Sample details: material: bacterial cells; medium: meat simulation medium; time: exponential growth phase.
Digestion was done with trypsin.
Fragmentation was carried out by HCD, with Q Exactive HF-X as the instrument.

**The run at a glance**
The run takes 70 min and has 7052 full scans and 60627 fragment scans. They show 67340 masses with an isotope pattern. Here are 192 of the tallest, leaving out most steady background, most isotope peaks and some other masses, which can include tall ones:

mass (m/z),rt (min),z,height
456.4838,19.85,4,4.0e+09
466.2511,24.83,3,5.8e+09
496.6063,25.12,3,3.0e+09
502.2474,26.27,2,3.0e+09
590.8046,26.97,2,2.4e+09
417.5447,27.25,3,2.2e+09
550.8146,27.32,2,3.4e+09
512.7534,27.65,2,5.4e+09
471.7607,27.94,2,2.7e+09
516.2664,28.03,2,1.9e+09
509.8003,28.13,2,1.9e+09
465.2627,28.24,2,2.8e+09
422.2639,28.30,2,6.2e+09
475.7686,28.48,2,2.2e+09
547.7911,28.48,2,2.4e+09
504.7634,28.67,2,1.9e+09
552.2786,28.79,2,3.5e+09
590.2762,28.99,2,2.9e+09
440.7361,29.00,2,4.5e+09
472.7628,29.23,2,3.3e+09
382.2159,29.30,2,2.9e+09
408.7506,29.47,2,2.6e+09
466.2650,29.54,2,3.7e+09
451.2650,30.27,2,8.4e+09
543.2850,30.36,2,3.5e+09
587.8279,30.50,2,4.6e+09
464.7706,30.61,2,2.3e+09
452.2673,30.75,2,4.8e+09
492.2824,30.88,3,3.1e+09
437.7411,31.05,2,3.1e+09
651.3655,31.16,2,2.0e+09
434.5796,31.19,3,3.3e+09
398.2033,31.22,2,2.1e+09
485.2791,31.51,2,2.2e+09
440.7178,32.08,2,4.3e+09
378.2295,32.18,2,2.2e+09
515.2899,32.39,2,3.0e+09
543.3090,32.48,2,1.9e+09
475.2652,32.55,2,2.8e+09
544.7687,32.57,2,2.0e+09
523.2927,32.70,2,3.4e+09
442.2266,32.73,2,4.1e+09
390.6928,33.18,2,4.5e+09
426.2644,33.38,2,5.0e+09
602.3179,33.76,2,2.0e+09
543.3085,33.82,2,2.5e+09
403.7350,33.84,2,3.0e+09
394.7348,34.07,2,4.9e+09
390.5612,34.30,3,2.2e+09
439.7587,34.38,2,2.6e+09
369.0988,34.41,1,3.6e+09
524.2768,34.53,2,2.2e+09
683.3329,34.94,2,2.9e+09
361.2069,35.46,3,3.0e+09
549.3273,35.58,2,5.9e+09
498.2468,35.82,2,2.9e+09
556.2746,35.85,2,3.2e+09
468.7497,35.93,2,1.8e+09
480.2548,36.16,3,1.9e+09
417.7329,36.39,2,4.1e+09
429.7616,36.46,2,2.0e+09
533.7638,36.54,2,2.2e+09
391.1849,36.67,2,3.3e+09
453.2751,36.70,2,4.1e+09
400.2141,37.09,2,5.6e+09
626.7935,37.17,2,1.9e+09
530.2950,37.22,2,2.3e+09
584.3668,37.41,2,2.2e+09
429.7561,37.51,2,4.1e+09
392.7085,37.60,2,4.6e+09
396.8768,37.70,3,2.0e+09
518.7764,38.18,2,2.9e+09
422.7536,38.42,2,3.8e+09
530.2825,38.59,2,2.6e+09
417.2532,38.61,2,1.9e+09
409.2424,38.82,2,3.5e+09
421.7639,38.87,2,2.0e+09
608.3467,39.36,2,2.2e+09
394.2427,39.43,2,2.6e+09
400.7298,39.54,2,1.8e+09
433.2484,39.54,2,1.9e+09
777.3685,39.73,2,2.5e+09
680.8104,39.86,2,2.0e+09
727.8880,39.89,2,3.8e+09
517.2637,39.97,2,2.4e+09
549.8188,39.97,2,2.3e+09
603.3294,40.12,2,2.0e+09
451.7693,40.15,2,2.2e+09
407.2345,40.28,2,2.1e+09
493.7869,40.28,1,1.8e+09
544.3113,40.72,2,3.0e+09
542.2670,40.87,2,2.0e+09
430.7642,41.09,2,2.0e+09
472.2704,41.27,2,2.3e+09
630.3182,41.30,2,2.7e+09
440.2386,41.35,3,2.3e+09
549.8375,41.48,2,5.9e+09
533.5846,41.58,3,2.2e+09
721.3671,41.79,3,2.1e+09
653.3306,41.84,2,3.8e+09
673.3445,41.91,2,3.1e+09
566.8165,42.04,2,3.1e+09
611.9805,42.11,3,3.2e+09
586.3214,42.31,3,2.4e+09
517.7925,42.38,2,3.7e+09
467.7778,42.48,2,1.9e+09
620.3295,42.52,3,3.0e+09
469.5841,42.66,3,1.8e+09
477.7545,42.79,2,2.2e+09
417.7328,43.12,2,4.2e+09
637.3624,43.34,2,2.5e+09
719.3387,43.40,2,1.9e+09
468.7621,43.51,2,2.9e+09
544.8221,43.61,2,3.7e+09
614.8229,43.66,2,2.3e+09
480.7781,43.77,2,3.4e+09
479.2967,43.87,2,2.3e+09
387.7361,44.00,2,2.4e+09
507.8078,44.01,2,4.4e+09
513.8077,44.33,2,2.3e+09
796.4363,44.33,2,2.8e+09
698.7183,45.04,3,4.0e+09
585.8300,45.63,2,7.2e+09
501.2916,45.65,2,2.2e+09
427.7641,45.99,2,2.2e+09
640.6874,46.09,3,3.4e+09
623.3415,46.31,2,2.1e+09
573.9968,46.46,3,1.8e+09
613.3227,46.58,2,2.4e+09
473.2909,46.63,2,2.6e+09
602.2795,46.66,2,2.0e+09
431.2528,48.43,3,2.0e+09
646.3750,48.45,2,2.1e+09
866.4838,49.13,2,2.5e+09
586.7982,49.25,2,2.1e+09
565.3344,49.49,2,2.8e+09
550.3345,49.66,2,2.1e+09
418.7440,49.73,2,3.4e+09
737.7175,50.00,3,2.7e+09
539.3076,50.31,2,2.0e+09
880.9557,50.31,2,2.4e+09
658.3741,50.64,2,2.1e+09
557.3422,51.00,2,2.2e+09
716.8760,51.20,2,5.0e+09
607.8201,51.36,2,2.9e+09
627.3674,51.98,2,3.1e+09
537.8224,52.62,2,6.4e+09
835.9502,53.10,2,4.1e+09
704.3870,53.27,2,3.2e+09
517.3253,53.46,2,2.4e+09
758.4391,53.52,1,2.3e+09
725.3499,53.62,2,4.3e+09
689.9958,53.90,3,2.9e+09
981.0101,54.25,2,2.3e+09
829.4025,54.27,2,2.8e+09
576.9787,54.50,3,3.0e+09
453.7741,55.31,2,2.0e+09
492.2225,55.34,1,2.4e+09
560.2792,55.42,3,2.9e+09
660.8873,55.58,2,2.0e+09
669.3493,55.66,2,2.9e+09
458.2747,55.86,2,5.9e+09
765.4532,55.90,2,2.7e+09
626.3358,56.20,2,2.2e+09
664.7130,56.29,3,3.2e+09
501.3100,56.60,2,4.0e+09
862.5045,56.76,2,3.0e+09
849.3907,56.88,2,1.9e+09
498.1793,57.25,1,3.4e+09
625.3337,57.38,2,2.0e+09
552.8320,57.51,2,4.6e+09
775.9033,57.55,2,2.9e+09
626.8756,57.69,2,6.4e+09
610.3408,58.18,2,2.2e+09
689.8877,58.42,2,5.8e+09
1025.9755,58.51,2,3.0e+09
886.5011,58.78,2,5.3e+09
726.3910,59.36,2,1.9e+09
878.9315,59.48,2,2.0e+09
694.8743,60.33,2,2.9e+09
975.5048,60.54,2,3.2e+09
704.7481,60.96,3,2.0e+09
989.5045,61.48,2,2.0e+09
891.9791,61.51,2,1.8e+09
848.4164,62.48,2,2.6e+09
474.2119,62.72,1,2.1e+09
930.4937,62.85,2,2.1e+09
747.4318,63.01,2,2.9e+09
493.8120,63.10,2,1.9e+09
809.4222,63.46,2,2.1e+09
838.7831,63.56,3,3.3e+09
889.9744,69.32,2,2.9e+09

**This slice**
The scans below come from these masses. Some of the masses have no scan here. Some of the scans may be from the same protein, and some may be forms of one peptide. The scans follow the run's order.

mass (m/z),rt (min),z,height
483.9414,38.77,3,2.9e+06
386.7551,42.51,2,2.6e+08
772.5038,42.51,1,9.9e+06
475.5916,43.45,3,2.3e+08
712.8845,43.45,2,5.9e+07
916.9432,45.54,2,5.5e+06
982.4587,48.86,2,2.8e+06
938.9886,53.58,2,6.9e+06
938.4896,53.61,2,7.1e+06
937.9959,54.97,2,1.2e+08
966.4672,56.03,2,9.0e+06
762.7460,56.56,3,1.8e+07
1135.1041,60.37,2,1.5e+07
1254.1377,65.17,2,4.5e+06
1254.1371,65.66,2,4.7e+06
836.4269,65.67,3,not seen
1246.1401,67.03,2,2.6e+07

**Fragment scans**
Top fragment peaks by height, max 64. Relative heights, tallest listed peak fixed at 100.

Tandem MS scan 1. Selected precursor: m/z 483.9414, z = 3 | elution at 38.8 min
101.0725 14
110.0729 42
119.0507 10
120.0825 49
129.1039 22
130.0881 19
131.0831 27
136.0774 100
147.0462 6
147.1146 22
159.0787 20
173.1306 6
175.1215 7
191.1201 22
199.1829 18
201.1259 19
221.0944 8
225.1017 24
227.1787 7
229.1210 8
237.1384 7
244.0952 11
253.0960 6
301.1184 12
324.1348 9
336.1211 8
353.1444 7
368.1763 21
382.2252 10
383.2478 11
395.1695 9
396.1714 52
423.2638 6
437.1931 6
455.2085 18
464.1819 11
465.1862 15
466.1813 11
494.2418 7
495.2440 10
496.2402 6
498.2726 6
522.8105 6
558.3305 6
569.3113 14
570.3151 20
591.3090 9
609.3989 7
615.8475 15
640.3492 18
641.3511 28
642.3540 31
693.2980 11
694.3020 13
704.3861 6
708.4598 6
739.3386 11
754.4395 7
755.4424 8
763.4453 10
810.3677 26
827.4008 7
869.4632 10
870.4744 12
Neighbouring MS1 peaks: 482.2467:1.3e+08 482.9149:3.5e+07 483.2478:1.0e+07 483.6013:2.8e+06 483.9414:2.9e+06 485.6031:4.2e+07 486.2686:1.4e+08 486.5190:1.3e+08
Identified fragments:
175.1215	y1
609.3989	y5
708.4598	y6
423.2638	y7++
522.8105	y10++
558.3305	y11++
615.8475	y12++
191.1201	a2
110.0729	immonium H
120.0825	immonium F
Leading candidate: AFDAAGAHVILHAR isolated at M+1
Assignment confidence: fair, 75%
Other candidates: none found

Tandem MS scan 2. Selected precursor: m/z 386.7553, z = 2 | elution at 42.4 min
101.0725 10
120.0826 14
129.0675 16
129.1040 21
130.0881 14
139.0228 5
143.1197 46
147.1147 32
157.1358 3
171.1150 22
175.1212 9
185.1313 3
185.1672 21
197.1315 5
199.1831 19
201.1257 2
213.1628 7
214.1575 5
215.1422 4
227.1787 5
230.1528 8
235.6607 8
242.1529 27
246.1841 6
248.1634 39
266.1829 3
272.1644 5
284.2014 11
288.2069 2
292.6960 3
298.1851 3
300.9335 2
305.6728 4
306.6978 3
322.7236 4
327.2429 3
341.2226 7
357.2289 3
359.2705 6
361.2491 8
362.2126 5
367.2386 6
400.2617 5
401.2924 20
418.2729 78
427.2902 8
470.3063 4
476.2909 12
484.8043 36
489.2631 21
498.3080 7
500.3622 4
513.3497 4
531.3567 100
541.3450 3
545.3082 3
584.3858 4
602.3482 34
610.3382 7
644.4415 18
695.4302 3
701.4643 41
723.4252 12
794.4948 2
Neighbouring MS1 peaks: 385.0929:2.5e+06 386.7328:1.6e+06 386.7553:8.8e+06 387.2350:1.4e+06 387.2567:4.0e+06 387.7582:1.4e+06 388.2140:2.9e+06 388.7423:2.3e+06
Identified fragments:
147.1147	y1
248.1634	y2
361.2491	y3
418.2729	y4
531.3567	y5
266.1829	y5++
644.4415	y6
322.7236	y6++
701.4643	y7
129.0675	b2
242.1529	b3
129.1040	y1-H2O
130.0881	y1-NH3
230.1528	y2-H2O
400.2617	y4-H2O
201.1257	y4-NH3++
513.3497	y5-H2O
101.0725	a2
214.1575	a3
143.1197	internal GI-CO
171.1150	internal GI
197.1315	internal LT-H2O
199.1831	internal II-CO
215.1422	internal LT
227.1787	internal II
272.1644	internal GLT
284.2014	internal GII
341.2226	internal GIIG
Leading candidate: AGIIGLTK
Assignment confidence: firm, 99%
Other candidates: none found

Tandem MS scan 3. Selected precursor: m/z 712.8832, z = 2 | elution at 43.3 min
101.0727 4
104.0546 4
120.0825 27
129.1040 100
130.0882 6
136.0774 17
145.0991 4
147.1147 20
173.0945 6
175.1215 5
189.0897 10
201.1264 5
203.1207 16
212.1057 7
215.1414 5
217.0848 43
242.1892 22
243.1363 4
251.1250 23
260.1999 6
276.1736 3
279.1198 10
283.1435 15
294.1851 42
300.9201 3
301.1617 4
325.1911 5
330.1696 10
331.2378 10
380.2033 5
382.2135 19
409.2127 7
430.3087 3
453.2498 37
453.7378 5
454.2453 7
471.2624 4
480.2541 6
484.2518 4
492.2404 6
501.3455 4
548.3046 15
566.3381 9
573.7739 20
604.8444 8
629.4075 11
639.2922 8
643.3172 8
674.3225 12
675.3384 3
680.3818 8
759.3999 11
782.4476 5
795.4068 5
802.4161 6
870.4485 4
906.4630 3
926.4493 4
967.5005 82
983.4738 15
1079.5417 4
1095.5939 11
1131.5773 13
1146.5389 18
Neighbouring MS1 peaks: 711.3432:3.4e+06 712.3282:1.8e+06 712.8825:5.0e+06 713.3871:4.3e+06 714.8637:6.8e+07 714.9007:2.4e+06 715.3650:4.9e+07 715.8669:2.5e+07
Identified fragments:
147.1147	y1
294.1851	y2
409.2127	y3
480.2541	y4
643.3172	y5
870.4485	y7
967.5005	y8
484.2518	y8++
1095.5939	y9
548.3046	y9++
604.8444	y10++
217.0848	b2
330.1696	b3
782.4476	b7
1131.5773	b10
129.1040	y1-H2O
130.0882	y1-NH3
276.1736	y2-H2O
189.0897	a2
212.1057	internal PN
215.1414	internal EI-CO
242.1892	internal IK
243.1363	internal EI
325.1911	internal PNI
674.3225	internal PNIYAD
120.0825	immonium F
136.0774	immonium Y
Leading candidate: SEIKPNIYADFK
Assignment confidence: firm, 99%
Other candidates: none found

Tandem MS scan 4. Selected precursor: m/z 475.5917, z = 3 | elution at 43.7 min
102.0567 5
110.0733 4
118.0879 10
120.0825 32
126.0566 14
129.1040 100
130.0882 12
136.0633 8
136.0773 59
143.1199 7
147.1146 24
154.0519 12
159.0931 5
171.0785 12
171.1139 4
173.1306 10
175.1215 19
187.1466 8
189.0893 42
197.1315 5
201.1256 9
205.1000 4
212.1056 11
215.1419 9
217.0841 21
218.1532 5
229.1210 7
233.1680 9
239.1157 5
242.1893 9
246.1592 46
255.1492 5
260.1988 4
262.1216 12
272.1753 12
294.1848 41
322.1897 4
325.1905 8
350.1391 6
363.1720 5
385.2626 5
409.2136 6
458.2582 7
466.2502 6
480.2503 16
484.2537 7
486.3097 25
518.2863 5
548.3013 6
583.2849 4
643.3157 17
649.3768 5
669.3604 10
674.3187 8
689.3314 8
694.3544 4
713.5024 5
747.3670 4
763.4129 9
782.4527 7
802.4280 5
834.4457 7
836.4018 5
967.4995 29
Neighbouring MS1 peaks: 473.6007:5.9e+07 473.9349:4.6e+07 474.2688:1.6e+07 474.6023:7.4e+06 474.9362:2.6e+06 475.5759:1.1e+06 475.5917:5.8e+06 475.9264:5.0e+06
The same neutral mass as scan 3, in a different charge state and at about the same time. Recurring here: that scan's y1, y2, y3, y4, y5, y8, y8++ and y9++.
Identified fragments:
147.1146	y1
294.1848	y2
409.2136	y3
480.2503	y4
643.3157	y5
967.4995	y8
484.2537	y8++
548.3013	y9++
217.0841	b2
669.3604	b6
782.4527	b7
129.1040	y1-H2O
130.0882	y1-NH3
189.0893	a2
212.1056	internal PN
242.1893	internal IK
325.1905	internal PNI
350.1391	internal YAD
674.3187	internal PNIYAD
102.0567	immonium E
120.0825	immonium F
136.0773	immonium Y
Leading candidate: SEIKPNIYADFK
Assignment confidence: firm, 99%
Other candidates: none found

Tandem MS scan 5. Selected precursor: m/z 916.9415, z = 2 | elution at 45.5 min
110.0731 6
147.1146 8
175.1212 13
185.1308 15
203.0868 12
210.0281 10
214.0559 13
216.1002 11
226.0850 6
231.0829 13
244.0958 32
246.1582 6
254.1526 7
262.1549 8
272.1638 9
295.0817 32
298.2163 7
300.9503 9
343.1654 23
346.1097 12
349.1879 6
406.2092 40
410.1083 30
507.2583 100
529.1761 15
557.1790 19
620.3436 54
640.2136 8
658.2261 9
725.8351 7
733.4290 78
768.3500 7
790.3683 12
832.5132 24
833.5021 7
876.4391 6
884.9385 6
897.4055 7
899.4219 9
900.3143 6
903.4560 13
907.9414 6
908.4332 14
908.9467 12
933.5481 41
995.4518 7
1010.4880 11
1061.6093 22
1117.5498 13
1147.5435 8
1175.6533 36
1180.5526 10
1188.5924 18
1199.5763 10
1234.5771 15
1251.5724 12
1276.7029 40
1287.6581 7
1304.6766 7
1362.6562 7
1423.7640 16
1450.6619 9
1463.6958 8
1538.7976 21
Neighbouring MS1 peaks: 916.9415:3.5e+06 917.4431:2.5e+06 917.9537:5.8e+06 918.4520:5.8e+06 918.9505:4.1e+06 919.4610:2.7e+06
Identified fragments:
175.1212	y1
262.1549	y2
349.1879	y3
406.2092	y4
507.2583	y5
620.3436	y6
733.4290	y7
933.5481	y9
1061.6093	y10
1175.6533	y11
1276.7029	y12
1423.7640	y13
1538.7976	y14
295.0817	b2
410.1083	b3
557.1790	b4
658.2261	b5
231.0829	b2-CH4SO
346.1097	b3-CH4SO
640.2136	b5-H2O
884.9385	p-CH4SO++
907.9414	p-H2O++
908.4332	p-NH3++
216.1002	internal TN
254.1526	internal ITG-H2O
272.1638	internal ITG
Leading candidate: M[Oxidation]M[Oxidation]DFTNQTVLITGSSR
Assignment confidence: firm, 99%
Other candidates: none found

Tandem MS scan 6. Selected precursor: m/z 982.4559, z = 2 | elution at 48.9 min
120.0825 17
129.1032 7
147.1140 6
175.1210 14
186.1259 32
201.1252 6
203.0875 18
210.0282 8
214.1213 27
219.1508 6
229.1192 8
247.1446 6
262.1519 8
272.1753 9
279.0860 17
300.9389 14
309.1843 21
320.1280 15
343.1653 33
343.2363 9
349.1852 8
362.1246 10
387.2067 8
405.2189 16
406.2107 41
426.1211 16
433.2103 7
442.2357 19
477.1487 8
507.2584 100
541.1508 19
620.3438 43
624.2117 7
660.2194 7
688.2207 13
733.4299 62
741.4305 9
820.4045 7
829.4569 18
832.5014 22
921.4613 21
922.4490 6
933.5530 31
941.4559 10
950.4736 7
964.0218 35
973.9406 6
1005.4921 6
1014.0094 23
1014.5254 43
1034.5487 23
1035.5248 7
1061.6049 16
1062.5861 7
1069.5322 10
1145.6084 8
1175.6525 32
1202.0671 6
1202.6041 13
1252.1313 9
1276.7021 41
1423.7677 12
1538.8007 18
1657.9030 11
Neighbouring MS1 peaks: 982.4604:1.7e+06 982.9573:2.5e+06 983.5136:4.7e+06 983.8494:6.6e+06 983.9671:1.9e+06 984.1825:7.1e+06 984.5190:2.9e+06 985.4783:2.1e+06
Relative to scan 5, this peptide measures about 131.03 Da heavier. Shared peaks include that scan's y6, y7, y9, y10, y11, y12, y13 and y14. Shifted by that mass: scan 5's b2 to 426.1211 (b3 here), b3 to 541.1508 (b4 here), b4 to 688.2207 (b5 here).
Identified fragments:
175.1210	y1
262.1519	y2
349.1852	y3
406.2107	y4
507.2584	y5
620.3438	y6
733.4299	y7
832.5014	y8
933.5530	y9
1061.6049	y10
1175.6525	y11
1276.7021	y12
1423.7677	y13
1538.8007	y14
279.0860	b2
426.1211	b3
541.1508	b4
688.2207	b5
362.1246	b3-CH4SO
973.9406	p-NH3++
201.1252	internal TV
120.0825	immonium F
Leading candidate: M[Oxidation]MM[Oxidation]DFTNQTVLITGSSR
Assignment confidence: fair, 65%
Other candidates: MM[Oxidation]M[Oxidation]DFTNQTVLITGSSR [speculative, 25%]

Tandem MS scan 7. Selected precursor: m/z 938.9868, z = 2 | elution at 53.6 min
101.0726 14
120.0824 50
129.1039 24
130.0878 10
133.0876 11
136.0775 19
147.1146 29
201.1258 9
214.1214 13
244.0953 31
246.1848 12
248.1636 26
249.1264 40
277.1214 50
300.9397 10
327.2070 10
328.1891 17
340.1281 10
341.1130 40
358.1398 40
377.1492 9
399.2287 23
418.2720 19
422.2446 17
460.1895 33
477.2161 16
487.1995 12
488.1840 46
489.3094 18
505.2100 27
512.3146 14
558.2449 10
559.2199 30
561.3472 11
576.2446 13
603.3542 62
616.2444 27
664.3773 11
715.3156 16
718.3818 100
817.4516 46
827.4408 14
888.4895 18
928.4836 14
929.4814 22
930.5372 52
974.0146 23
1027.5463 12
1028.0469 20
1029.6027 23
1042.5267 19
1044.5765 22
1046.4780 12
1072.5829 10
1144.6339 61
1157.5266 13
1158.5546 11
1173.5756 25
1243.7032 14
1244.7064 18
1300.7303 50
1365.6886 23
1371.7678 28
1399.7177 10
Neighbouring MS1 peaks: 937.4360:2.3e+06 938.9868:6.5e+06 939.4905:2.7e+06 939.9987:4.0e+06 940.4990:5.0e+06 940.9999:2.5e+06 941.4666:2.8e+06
Identified fragments:
147.1146	y1
248.1636	y2
418.2720	y4
489.3094	y5
603.3542	y6
718.3818	y7
817.4516	y8
930.5372	y9
1029.6027	y10
1144.6339	y11
1243.7032	y12
1300.7303	y13
1371.7678	y14
244.0953	b2
129.1039	y1-H2O
130.0878	y1-NH3
341.1130	b3-H2O
488.1840	b4-H2O
559.2199	b5-H2O
616.2444	b6-H2O
715.3156	b7-H2O
101.0726	a1
328.1891	internal DVL
358.1398	internal N[Deamidated]NAG
120.0824	immonium F
1244.7064	y12 isotope
Leading candidate: QDDFAGVDVLVN[Deamidated]NAGITK
Assignment confidence: good, 85%
Other candidates: none found

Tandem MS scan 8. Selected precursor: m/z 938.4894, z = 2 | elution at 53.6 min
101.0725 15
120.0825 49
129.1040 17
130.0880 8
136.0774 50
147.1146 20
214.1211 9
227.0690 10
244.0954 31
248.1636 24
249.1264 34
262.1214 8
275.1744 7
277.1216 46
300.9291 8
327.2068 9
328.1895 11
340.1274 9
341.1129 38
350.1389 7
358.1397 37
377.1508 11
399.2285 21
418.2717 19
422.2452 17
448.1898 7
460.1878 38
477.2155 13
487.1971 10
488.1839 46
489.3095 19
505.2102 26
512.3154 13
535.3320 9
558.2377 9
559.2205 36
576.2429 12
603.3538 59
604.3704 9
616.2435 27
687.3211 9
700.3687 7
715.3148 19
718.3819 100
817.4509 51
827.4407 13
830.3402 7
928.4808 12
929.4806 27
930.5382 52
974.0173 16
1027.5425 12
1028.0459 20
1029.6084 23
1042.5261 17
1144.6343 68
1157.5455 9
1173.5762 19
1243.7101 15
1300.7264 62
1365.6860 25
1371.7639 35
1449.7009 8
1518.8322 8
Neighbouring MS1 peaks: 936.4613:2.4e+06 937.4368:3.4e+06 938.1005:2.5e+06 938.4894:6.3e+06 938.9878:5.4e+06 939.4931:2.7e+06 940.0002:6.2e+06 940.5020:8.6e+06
Identified fragments:
147.1146	y1
248.1636	y2
418.2717	y4
489.3095	y5
603.3538	y6
718.3819	y7
817.4509	y8
930.5382	y9
1029.6084	y10
1144.6343	y11
1243.7101	y12
1300.7264	y13
1371.7639	y14
1518.8322	y15
244.0954	b2
358.1397	b3
505.2102	b4
576.2429	b5
129.1040	y1-H2O
130.0880	y1-NH3
700.3687	y7-H2O
227.0690	b2-NH3
340.1274	b3-H2O
341.1129	b3-NH3
487.1971	b4-H2O
488.1839	b4-NH3
558.2377	b5-H2O
559.2205	b5-NH3
616.2435	b6-NH3
715.3148	b7-NH3
830.3402	b8-NH3
101.0725	a1
477.2155	a4
929.4806	p-H2O++
262.1214	internal NF
328.1895	internal DVL
377.1508	internal DNF
448.1898	internal DNFA
120.0825	immonium F
Leading candidate: QDNFAGVDVLVN[Deamidated]NAGITK
Assignment confidence: firm, 98%
Other candidates: none found

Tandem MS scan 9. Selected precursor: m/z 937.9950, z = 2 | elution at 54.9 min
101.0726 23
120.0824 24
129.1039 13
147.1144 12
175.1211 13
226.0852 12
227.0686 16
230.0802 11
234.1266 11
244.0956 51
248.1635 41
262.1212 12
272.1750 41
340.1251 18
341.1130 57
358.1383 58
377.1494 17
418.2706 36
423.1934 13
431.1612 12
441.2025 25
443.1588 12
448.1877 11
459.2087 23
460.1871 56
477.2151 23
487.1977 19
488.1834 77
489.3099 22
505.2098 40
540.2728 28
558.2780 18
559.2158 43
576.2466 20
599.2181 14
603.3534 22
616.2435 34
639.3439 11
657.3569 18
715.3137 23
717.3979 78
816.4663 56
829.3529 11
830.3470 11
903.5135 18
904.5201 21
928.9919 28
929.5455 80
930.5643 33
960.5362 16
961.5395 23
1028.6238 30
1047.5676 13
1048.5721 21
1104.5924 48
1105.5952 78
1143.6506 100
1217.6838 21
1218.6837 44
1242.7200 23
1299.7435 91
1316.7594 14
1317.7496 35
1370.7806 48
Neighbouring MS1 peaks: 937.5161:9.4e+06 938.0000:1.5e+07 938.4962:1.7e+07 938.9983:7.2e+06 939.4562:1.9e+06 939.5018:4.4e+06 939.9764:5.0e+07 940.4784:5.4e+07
Relative to scan 8, this peptide measures about 0.99 Da lighter. Recurring here: that scan's b3, b4, b5, y1, y2, y4, y5 and y6. Shifted by that mass: that scan's y7 to 717.3979, y8 to 816.4663, y9 to 929.5455, y10 to 1028.6238, y11 to 1143.6506.
Identified fragments:
147.1144	y1
248.1635	y2
418.2706	y4
489.3099	y5
603.3534	y6
717.3979	y7
816.4663	y8
929.5455	y9
1028.6238	y10
1143.6506	y11
1242.7200	y12
1299.7435	y13
1370.7806	y14
244.0956	b2
358.1383	b3
505.2098	b4
576.2466	b5
129.1039	y1-H2O
226.0852	b2-H2O
227.0686	b2-NH3
340.1251	b3-H2O
341.1130	b3-NH3
487.1977	b4-H2O
488.1834	b4-NH3
559.2158	b5-NH3
616.2435	b6-NH3
715.3137	b7-NH3
829.3529	b8-H2O
830.3470	b8-NH3
101.0726	a1
477.2151	a4
928.9919	p-H2O++
230.0802	internal DN
234.1266	internal NF-CO
262.1212	internal NF
377.1494	internal DNF
448.1877	internal DNFA
120.0824	immonium F
Leading candidate: QDNFAGVDVLVNNAGITK
Assignment confidence: firm, 99%
Other candidates: none found

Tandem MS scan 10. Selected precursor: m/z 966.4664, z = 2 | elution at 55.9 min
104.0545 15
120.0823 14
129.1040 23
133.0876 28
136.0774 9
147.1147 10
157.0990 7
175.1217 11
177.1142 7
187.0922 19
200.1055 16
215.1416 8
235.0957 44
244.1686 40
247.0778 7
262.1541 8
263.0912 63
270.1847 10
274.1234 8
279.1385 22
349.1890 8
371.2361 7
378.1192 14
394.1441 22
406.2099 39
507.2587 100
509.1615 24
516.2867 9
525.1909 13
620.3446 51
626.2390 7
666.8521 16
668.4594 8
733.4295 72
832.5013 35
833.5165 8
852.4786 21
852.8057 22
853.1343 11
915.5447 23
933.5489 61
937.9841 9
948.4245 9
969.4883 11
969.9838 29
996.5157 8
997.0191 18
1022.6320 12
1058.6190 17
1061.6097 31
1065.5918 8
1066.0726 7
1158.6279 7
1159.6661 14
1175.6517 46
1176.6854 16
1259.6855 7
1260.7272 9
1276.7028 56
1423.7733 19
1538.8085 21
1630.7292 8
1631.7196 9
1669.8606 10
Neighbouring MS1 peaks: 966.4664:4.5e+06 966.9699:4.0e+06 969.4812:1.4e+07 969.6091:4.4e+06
Relative to scan 5, the neutral mass is about 99.05 Da heavier. Shared peaks include that scan's y6, y7, y9, y10, y11, y12, y13 and y14. Moved by the same mass: that scan's b3 to 509.1615 (b4 here).
Identified fragments:
175.1217	y1
262.1541	y2
349.1890	y3
406.2099	y4
507.2587	y5
620.3446	y6
733.4295	y7
832.5013	y8
933.5489	y9
1061.6097	y10
1175.6517	y11
1276.7028	y12
1423.7733	y13
1538.8085	y14
263.0912	b2
509.1615	b4
915.5447	y9-H2O
1158.6279	y11-NH3
1259.6855	y12-NH3
235.0957	a2
215.1416	internal IT
247.0778	internal MD
378.1192	internal MMD
525.1909	internal MMDF
104.0545	immonium M
120.0823	immonium F
Leading candidate: MMMDFTNQTVLITGSSR
Assignment confidence: firm, 99%
Other candidates: none found

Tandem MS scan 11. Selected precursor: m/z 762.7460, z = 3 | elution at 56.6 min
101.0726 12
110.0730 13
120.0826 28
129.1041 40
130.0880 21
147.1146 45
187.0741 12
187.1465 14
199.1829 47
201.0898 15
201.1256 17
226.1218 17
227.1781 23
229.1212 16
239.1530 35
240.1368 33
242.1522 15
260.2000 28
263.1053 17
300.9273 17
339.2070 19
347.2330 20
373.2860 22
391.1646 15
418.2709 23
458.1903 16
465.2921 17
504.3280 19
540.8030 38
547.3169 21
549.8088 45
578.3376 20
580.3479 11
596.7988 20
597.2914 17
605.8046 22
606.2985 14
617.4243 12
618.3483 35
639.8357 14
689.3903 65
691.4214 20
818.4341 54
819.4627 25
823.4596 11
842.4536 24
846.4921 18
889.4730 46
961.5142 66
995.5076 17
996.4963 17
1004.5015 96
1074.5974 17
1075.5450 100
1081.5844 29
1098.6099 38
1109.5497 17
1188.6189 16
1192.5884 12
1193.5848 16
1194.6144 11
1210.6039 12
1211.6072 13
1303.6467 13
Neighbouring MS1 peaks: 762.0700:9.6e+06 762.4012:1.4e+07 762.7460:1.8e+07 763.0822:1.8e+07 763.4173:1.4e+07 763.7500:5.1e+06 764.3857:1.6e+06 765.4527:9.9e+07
Identified fragments:
147.1146	y1
260.2000	y2
347.2330	y3
418.2709	y4
547.3169	y5
618.3483	y6
689.3903	y7
818.4341	y8
889.4730	y9
1004.5015	y10
1075.5450	y11
1188.6189	y12
1303.6467	y13
1098.6099	b9
549.8088	b9++
129.1041	y1-H2O
130.0880	y1-NH3
201.1256	y4-NH3++
239.1530	b2-H2O
240.1368	b2-NH3
578.3376	b5-NH3
691.4214	b6-NH3
1081.5844	b9-NH3
540.8030	b9-H2O++
101.0726	a1
187.0741	internal AD
199.1829	internal IL-CO
201.0898	internal AE
226.1218	internal PQ
227.1781	internal IL
229.1212	internal DI
242.1522	internal QI
263.1053	internal FD
339.2070	internal PQI
391.1646	internal QFD
580.3479	internal PQILQ
120.0826	immonium F
Leading candidate: QKPQILQFDIADAEAAEASLK
Assignment confidence: firm, 99%
Other candidates: none found

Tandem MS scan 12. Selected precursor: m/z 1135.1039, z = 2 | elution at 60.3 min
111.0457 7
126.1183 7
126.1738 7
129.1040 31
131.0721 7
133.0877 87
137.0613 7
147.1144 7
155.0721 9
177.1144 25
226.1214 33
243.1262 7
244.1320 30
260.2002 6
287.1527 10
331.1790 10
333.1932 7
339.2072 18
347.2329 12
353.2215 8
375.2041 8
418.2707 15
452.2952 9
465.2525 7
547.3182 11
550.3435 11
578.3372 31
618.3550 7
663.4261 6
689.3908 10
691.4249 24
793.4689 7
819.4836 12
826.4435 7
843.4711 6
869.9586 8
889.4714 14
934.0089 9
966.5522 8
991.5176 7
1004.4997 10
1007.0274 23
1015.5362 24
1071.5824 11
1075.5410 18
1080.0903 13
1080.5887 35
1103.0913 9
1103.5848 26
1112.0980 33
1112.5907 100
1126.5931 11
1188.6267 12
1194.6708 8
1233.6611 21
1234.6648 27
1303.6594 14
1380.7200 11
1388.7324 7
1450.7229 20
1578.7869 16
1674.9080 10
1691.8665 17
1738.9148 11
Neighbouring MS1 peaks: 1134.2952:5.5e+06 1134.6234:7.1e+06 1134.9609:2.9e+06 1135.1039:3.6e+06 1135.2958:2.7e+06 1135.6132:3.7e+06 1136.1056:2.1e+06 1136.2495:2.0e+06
Relative to scan 11, this peptide measures about 17.02 Da lighter. Shared peaks include scan 11's y5, y6, y7, y9, y10, y11, y12 and y13.
Identified fragments:
147.1144	y1
260.2002	y2
347.2329	y3
418.2707	y4
547.3182	y5
618.3550	y6
689.3908	y7
889.4714	y9
1004.4997	y10
1075.5410	y11
1188.6267	y12
1303.6594	y13
1450.7229	y14
1578.7869	y15
1691.8665	y16
1015.5362	y19++
465.2525	b4
578.3372	b5
691.4249	b6
819.4836	b7
966.5522	b8
1194.6708	b10
1380.7200	b12
129.1040	y1-H2O
1007.0274	y19-NH3++
550.3435	a5
663.4261	a6
1126.5931	p-NH3++
339.2072	internal PQI
452.2952	internal PQIL
Leading candidate: [Gln->pyro-Glu]-QKPQILQFDIADAEAAEASLK
Assignment confidence: firm, 99%
Other candidates: none found

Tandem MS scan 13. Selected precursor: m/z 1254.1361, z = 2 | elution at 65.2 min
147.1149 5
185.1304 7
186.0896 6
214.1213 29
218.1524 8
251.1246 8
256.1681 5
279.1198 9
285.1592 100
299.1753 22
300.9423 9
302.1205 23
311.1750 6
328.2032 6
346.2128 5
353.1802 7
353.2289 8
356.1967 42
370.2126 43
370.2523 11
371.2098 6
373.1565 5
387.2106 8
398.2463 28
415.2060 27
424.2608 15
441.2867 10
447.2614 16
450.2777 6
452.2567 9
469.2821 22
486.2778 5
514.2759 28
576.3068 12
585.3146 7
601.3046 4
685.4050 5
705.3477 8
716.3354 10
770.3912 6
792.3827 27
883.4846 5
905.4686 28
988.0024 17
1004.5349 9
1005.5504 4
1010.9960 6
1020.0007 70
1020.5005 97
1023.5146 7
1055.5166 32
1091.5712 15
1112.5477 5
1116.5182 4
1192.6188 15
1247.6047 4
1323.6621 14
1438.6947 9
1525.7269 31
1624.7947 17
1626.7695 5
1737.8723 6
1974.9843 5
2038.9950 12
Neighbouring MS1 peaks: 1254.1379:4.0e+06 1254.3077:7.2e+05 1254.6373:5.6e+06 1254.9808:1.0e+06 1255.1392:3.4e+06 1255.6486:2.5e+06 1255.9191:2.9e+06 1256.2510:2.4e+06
Identified fragments:
147.1149	y1
218.1524	y2
346.2128	y3
447.2614	y4
576.3068	y5
705.3477	y6
792.3827	y7
905.4686	y8
1004.5349	y9
1091.5712	y10
1192.6188	y11
1323.6621	y12
1438.6947	y13
1525.7269	y14
1624.7947	y15
1737.8723	y16
2038.9950	y19
1020.0007	y19++
1055.5166	y20++
214.1213	b2
285.1592	b3
398.2463	b4
469.2821	b5
770.3912	b8
883.4846	b9
328.2032	y3-H2O
1974.9843	y19-CH4SO
988.0024	y19-CH4SO++
1010.9960	y19-H2O++
1023.5146	y20-CH4SO++
452.2567	b5-NH3
370.2523	a4
441.2867	a5
185.1304	internal AI
186.0896	internal NA
256.1681	internal AIA
299.1753	internal NAI
302.1205	internal PGM[Oxidation]
370.2126	internal NAIA
373.1565	internal APGM[Oxidation]
415.2060	internal PGM[Oxidation]I
514.2759	internal PGM[Oxidation]IV
601.3046	internal PGM[Oxidation]IVS
1020.5005	y19++ isotope
Leading candidate: VNAIAPGM[Oxidation]IVSDMTSVLSEETQAK
Assignment confidence: firm, 99%
Other candidates: none found

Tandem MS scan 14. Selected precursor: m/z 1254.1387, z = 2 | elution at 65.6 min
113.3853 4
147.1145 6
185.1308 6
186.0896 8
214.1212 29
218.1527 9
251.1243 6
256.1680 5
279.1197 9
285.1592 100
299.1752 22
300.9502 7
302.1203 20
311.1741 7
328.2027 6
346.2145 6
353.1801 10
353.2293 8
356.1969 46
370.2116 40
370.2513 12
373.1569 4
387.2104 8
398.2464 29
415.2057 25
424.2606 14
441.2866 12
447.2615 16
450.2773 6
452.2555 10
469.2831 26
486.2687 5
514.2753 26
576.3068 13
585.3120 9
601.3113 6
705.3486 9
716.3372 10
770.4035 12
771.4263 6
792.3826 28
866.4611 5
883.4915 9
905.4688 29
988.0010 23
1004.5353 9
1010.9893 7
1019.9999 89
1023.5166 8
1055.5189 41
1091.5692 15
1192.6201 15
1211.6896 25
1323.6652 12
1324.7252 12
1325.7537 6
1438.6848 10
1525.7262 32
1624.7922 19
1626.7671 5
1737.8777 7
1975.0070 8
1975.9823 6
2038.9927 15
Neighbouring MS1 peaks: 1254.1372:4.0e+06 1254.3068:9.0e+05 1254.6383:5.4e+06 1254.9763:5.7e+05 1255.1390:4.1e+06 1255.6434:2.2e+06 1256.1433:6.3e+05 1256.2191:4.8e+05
The same precursor as scan 13 and at about the same time. Shared peaks include scan 13's y12, y13, y14, y15, y16, y19, y19++ and y20++.
Identified fragments:
147.1145	y1
218.1527	y2
346.2145	y3
447.2615	y4
576.3068	y5
705.3486	y6
792.3826	y7
905.4688	y8
1004.5353	y9
1091.5692	y10
1192.6201	y11
1323.6652	y12
1438.6848	y13
1525.7262	y14
1624.7922	y15
1737.8777	y16
2038.9927	y19
1019.9999	y19++
1055.5189	y20++
214.1212	b2
285.1592	b3
398.2464	b4
469.2831	b5
770.4035	b8
328.2027	y3-H2O
988.0010	y19-CH4SO++
1010.9893	y19-H2O++
1023.5166	y20-CH4SO++
452.2555	b5-NH3
866.4611	b9-NH3
370.2513	a4
441.2866	a5
185.1308	internal AI
186.0896	internal NA
256.1680	internal AIA
299.1752	internal NAI
302.1203	internal PGM[Oxidation]
370.2116	internal NAIA
373.1569	internal APGM[Oxidation]
415.2057	internal PGM[Oxidation]I
514.2753	internal PGM[Oxidation]IV
601.3113	internal PGM[Oxidation]IVS
Leading candidate: VNAIAPGM[Oxidation]IVSDMTSVLSEETQAK
Assignment confidence: firm, 99%
Other candidates: none found

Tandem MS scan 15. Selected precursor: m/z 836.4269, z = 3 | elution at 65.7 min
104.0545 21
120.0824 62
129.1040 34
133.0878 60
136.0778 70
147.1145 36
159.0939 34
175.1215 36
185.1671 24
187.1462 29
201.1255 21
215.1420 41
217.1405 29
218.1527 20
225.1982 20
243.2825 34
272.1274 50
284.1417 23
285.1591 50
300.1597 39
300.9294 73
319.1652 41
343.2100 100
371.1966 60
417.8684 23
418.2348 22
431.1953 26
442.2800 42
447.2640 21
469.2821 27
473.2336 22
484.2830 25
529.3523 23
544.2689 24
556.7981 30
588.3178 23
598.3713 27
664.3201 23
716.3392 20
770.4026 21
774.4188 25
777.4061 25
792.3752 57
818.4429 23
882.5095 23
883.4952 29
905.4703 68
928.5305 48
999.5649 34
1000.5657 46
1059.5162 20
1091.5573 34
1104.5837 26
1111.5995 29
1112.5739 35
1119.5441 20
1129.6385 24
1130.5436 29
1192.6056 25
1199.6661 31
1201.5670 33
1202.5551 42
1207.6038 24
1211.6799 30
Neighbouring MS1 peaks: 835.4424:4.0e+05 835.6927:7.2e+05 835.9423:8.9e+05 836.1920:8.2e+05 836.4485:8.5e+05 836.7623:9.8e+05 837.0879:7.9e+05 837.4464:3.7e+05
Same neutral mass as scan 13, in a different charge state and at about the same time. Shared peaks include that scan's b9, y1, y2, y4, y7, y8, y10 and y11.
Identified fragments:
147.1145	y1
218.1527	y2
447.2640	y4
792.3752	y7
905.4703	y8
1091.5573	y10
1192.6056	y11
285.1591	b3
469.2821	b5
770.4026	b8
883.4952	b9
129.1040	y1-H2O
201.1255	y2-NH3
104.0545	immonium M
Leading candidate: VNAIAPGM[Oxidation]IVSDMTSVLSEETQAK
Assignment confidence: good, 85%
Other candidates: VNAIAPGMIVSDM[Oxidation]TSVLSEETQAK [speculative, 5%]
Likely co-fragmented peptide: TLEEAQAGDNIGALLR (2+), giving y1 175.1215, b2 215.1420, y5 529.3523, b5 544.2689, y9 928.5305, y10 999.5649

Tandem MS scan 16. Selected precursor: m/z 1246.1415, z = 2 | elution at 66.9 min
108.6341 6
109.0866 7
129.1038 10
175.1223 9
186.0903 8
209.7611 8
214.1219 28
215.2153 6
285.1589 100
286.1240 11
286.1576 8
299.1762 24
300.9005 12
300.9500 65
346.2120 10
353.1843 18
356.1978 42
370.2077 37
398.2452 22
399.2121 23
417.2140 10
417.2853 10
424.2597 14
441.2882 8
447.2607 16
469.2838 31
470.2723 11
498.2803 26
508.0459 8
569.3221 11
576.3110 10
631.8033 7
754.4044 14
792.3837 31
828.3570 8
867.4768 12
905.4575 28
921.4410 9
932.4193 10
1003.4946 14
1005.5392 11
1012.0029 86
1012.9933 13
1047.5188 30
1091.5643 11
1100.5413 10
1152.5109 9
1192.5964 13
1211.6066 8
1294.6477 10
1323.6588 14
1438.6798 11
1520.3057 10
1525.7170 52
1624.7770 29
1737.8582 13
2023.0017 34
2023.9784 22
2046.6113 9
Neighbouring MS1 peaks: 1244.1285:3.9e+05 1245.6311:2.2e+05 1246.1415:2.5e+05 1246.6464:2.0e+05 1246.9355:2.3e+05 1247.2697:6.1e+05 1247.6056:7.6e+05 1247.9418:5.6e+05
Against scan 13, this peptide measures about 15.99 Da lighter. The peaks in common include scan 13's y8, y10, y11, y12, y13, y14, y15 and y16. Moved by the same mass, divided by the ion's charge: that scan's b8 to 754.4044, b9 to 867.4768, y19 to 2023.0017, y19++ to 1012.0029, y20++ to 1047.5188.
Identified fragments:
346.2120	y3
447.2607	y4
576.3110	y5
792.3837	y7
905.4575	y8
1091.5643	y10
1192.5964	y11
1323.6588	y12
1438.6798	y13
1525.7170	y14
1624.7770	y15
1737.8582	y16
2023.0017	y19
1012.0029	y19++
1047.5188	y20++
214.1219	b2
285.1589	b3
398.2452	b4
469.2838	b5
754.4044	b8
867.4768	b9
129.1038	y1-H2O
1003.4946	y19-NH3++
441.2882	a5
186.0903	internal NA
286.1240	internal PGM
299.1762	internal NAI
399.2121	internal PGMI
498.2803	internal PGMIV
Leading candidate: VNAIAPGMIVSDMTSVLSEETQAK
Assignment confidence: firm, 99%
Other candidates: none found

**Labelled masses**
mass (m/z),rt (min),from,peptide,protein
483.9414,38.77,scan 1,AFDAAGAHVILHAR isolated at M+1 (uncertain),"3-oxoacyl-[acyl-carrier protein] reductase (A0ABM9V3Q7), if the peptide is right"
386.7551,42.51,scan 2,AGIIGLTK,3-oxoacyl-[acyl-carrier protein] reductase (A0ABM9V3Q7)
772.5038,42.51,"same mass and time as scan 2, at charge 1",AGIIGLTK,3-oxoacyl-[acyl-carrier protein] reductase (A0ABM9V3Q7)
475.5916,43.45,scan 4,SEIKPNIYADFK,3-oxoacyl-[acyl-carrier protein] reductase (A0ABM9V3Q7)
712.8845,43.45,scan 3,SEIKPNIYADFK,3-oxoacyl-[acyl-carrier protein] reductase (A0ABM9V3Q7)
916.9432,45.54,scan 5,M[Oxidation]M[Oxidation]DFTNQTVLITGSSR,3-oxoacyl-[acyl-carrier protein] reductase (A0ABM9V3Q7)
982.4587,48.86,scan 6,M[Oxidation]MM[Oxidation]DFTNQTVLITGSSR (site uncertain),3-oxoacyl-[acyl-carrier protein] reductase (A0ABM9V3Q7)
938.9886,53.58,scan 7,QDDFAGVDVLVN[Deamidated]NAGITK,3-oxoacyl-[acyl-carrier protein] reductase (A0ABM9V3Q7)
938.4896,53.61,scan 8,QDNFAGVDVLVN[Deamidated]NAGITK,a variant or close relative of 3-oxoacyl-[acyl-carrier protein] reductase (A0ABM9V3Q7)
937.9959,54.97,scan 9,QDNFAGVDVLVNNAGITK,a variant or close relative of 3-oxoacyl-[acyl-carrier protein] reductase (A0ABM9V3Q7)
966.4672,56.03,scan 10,MMMDFTNQTVLITGSSR,3-oxoacyl-[acyl-carrier protein] reductase (A0ABM9V3Q7)
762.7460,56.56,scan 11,QKPQILQFDIADAEAAEASLK,a variant or close relative of 3-oxoacyl-[acyl-carrier protein] reductase (A0ABM9V3Q7)
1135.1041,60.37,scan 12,[Gln->pyro-Glu]-QKPQILQFDIADAEAAEASLK,a variant or close relative of 3-oxoacyl-[acyl-carrier protein] reductase (A0ABM9V3Q7)
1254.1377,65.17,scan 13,VNAIAPGM[Oxidation]IVSDMTSVLSEETQAK,3-oxoacyl-[acyl-carrier protein] reductase (A0ABM9V3Q7)
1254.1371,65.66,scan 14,VNAIAPGM[Oxidation]IVSDMTSVLSEETQAK,3-oxoacyl-[acyl-carrier protein] reductase (A0ABM9V3Q7)
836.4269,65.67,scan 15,VNAIAPGM[Oxidation]IVSDMTSVLSEETQAK (site uncertain),3-oxoacyl-[acyl-carrier protein] reductase (A0ABM9V3Q7)
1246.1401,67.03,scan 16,VNAIAPGMIVSDMTSVLSEETQAK,3-oxoacyl-[acyl-carrier protein] reductase (A0ABM9V3Q7)

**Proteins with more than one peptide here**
- Scans 2, 3, 4, 5, 6, 7, 8, 9, 10, 11, 12, 13, 14, 15 and 16: 8 peptides of 3-oxoacyl-[acyl-carrier protein] reductase (C122C_0885, A0ABM9V3Q7) or of its close relatives. Scan 1 may belong here too.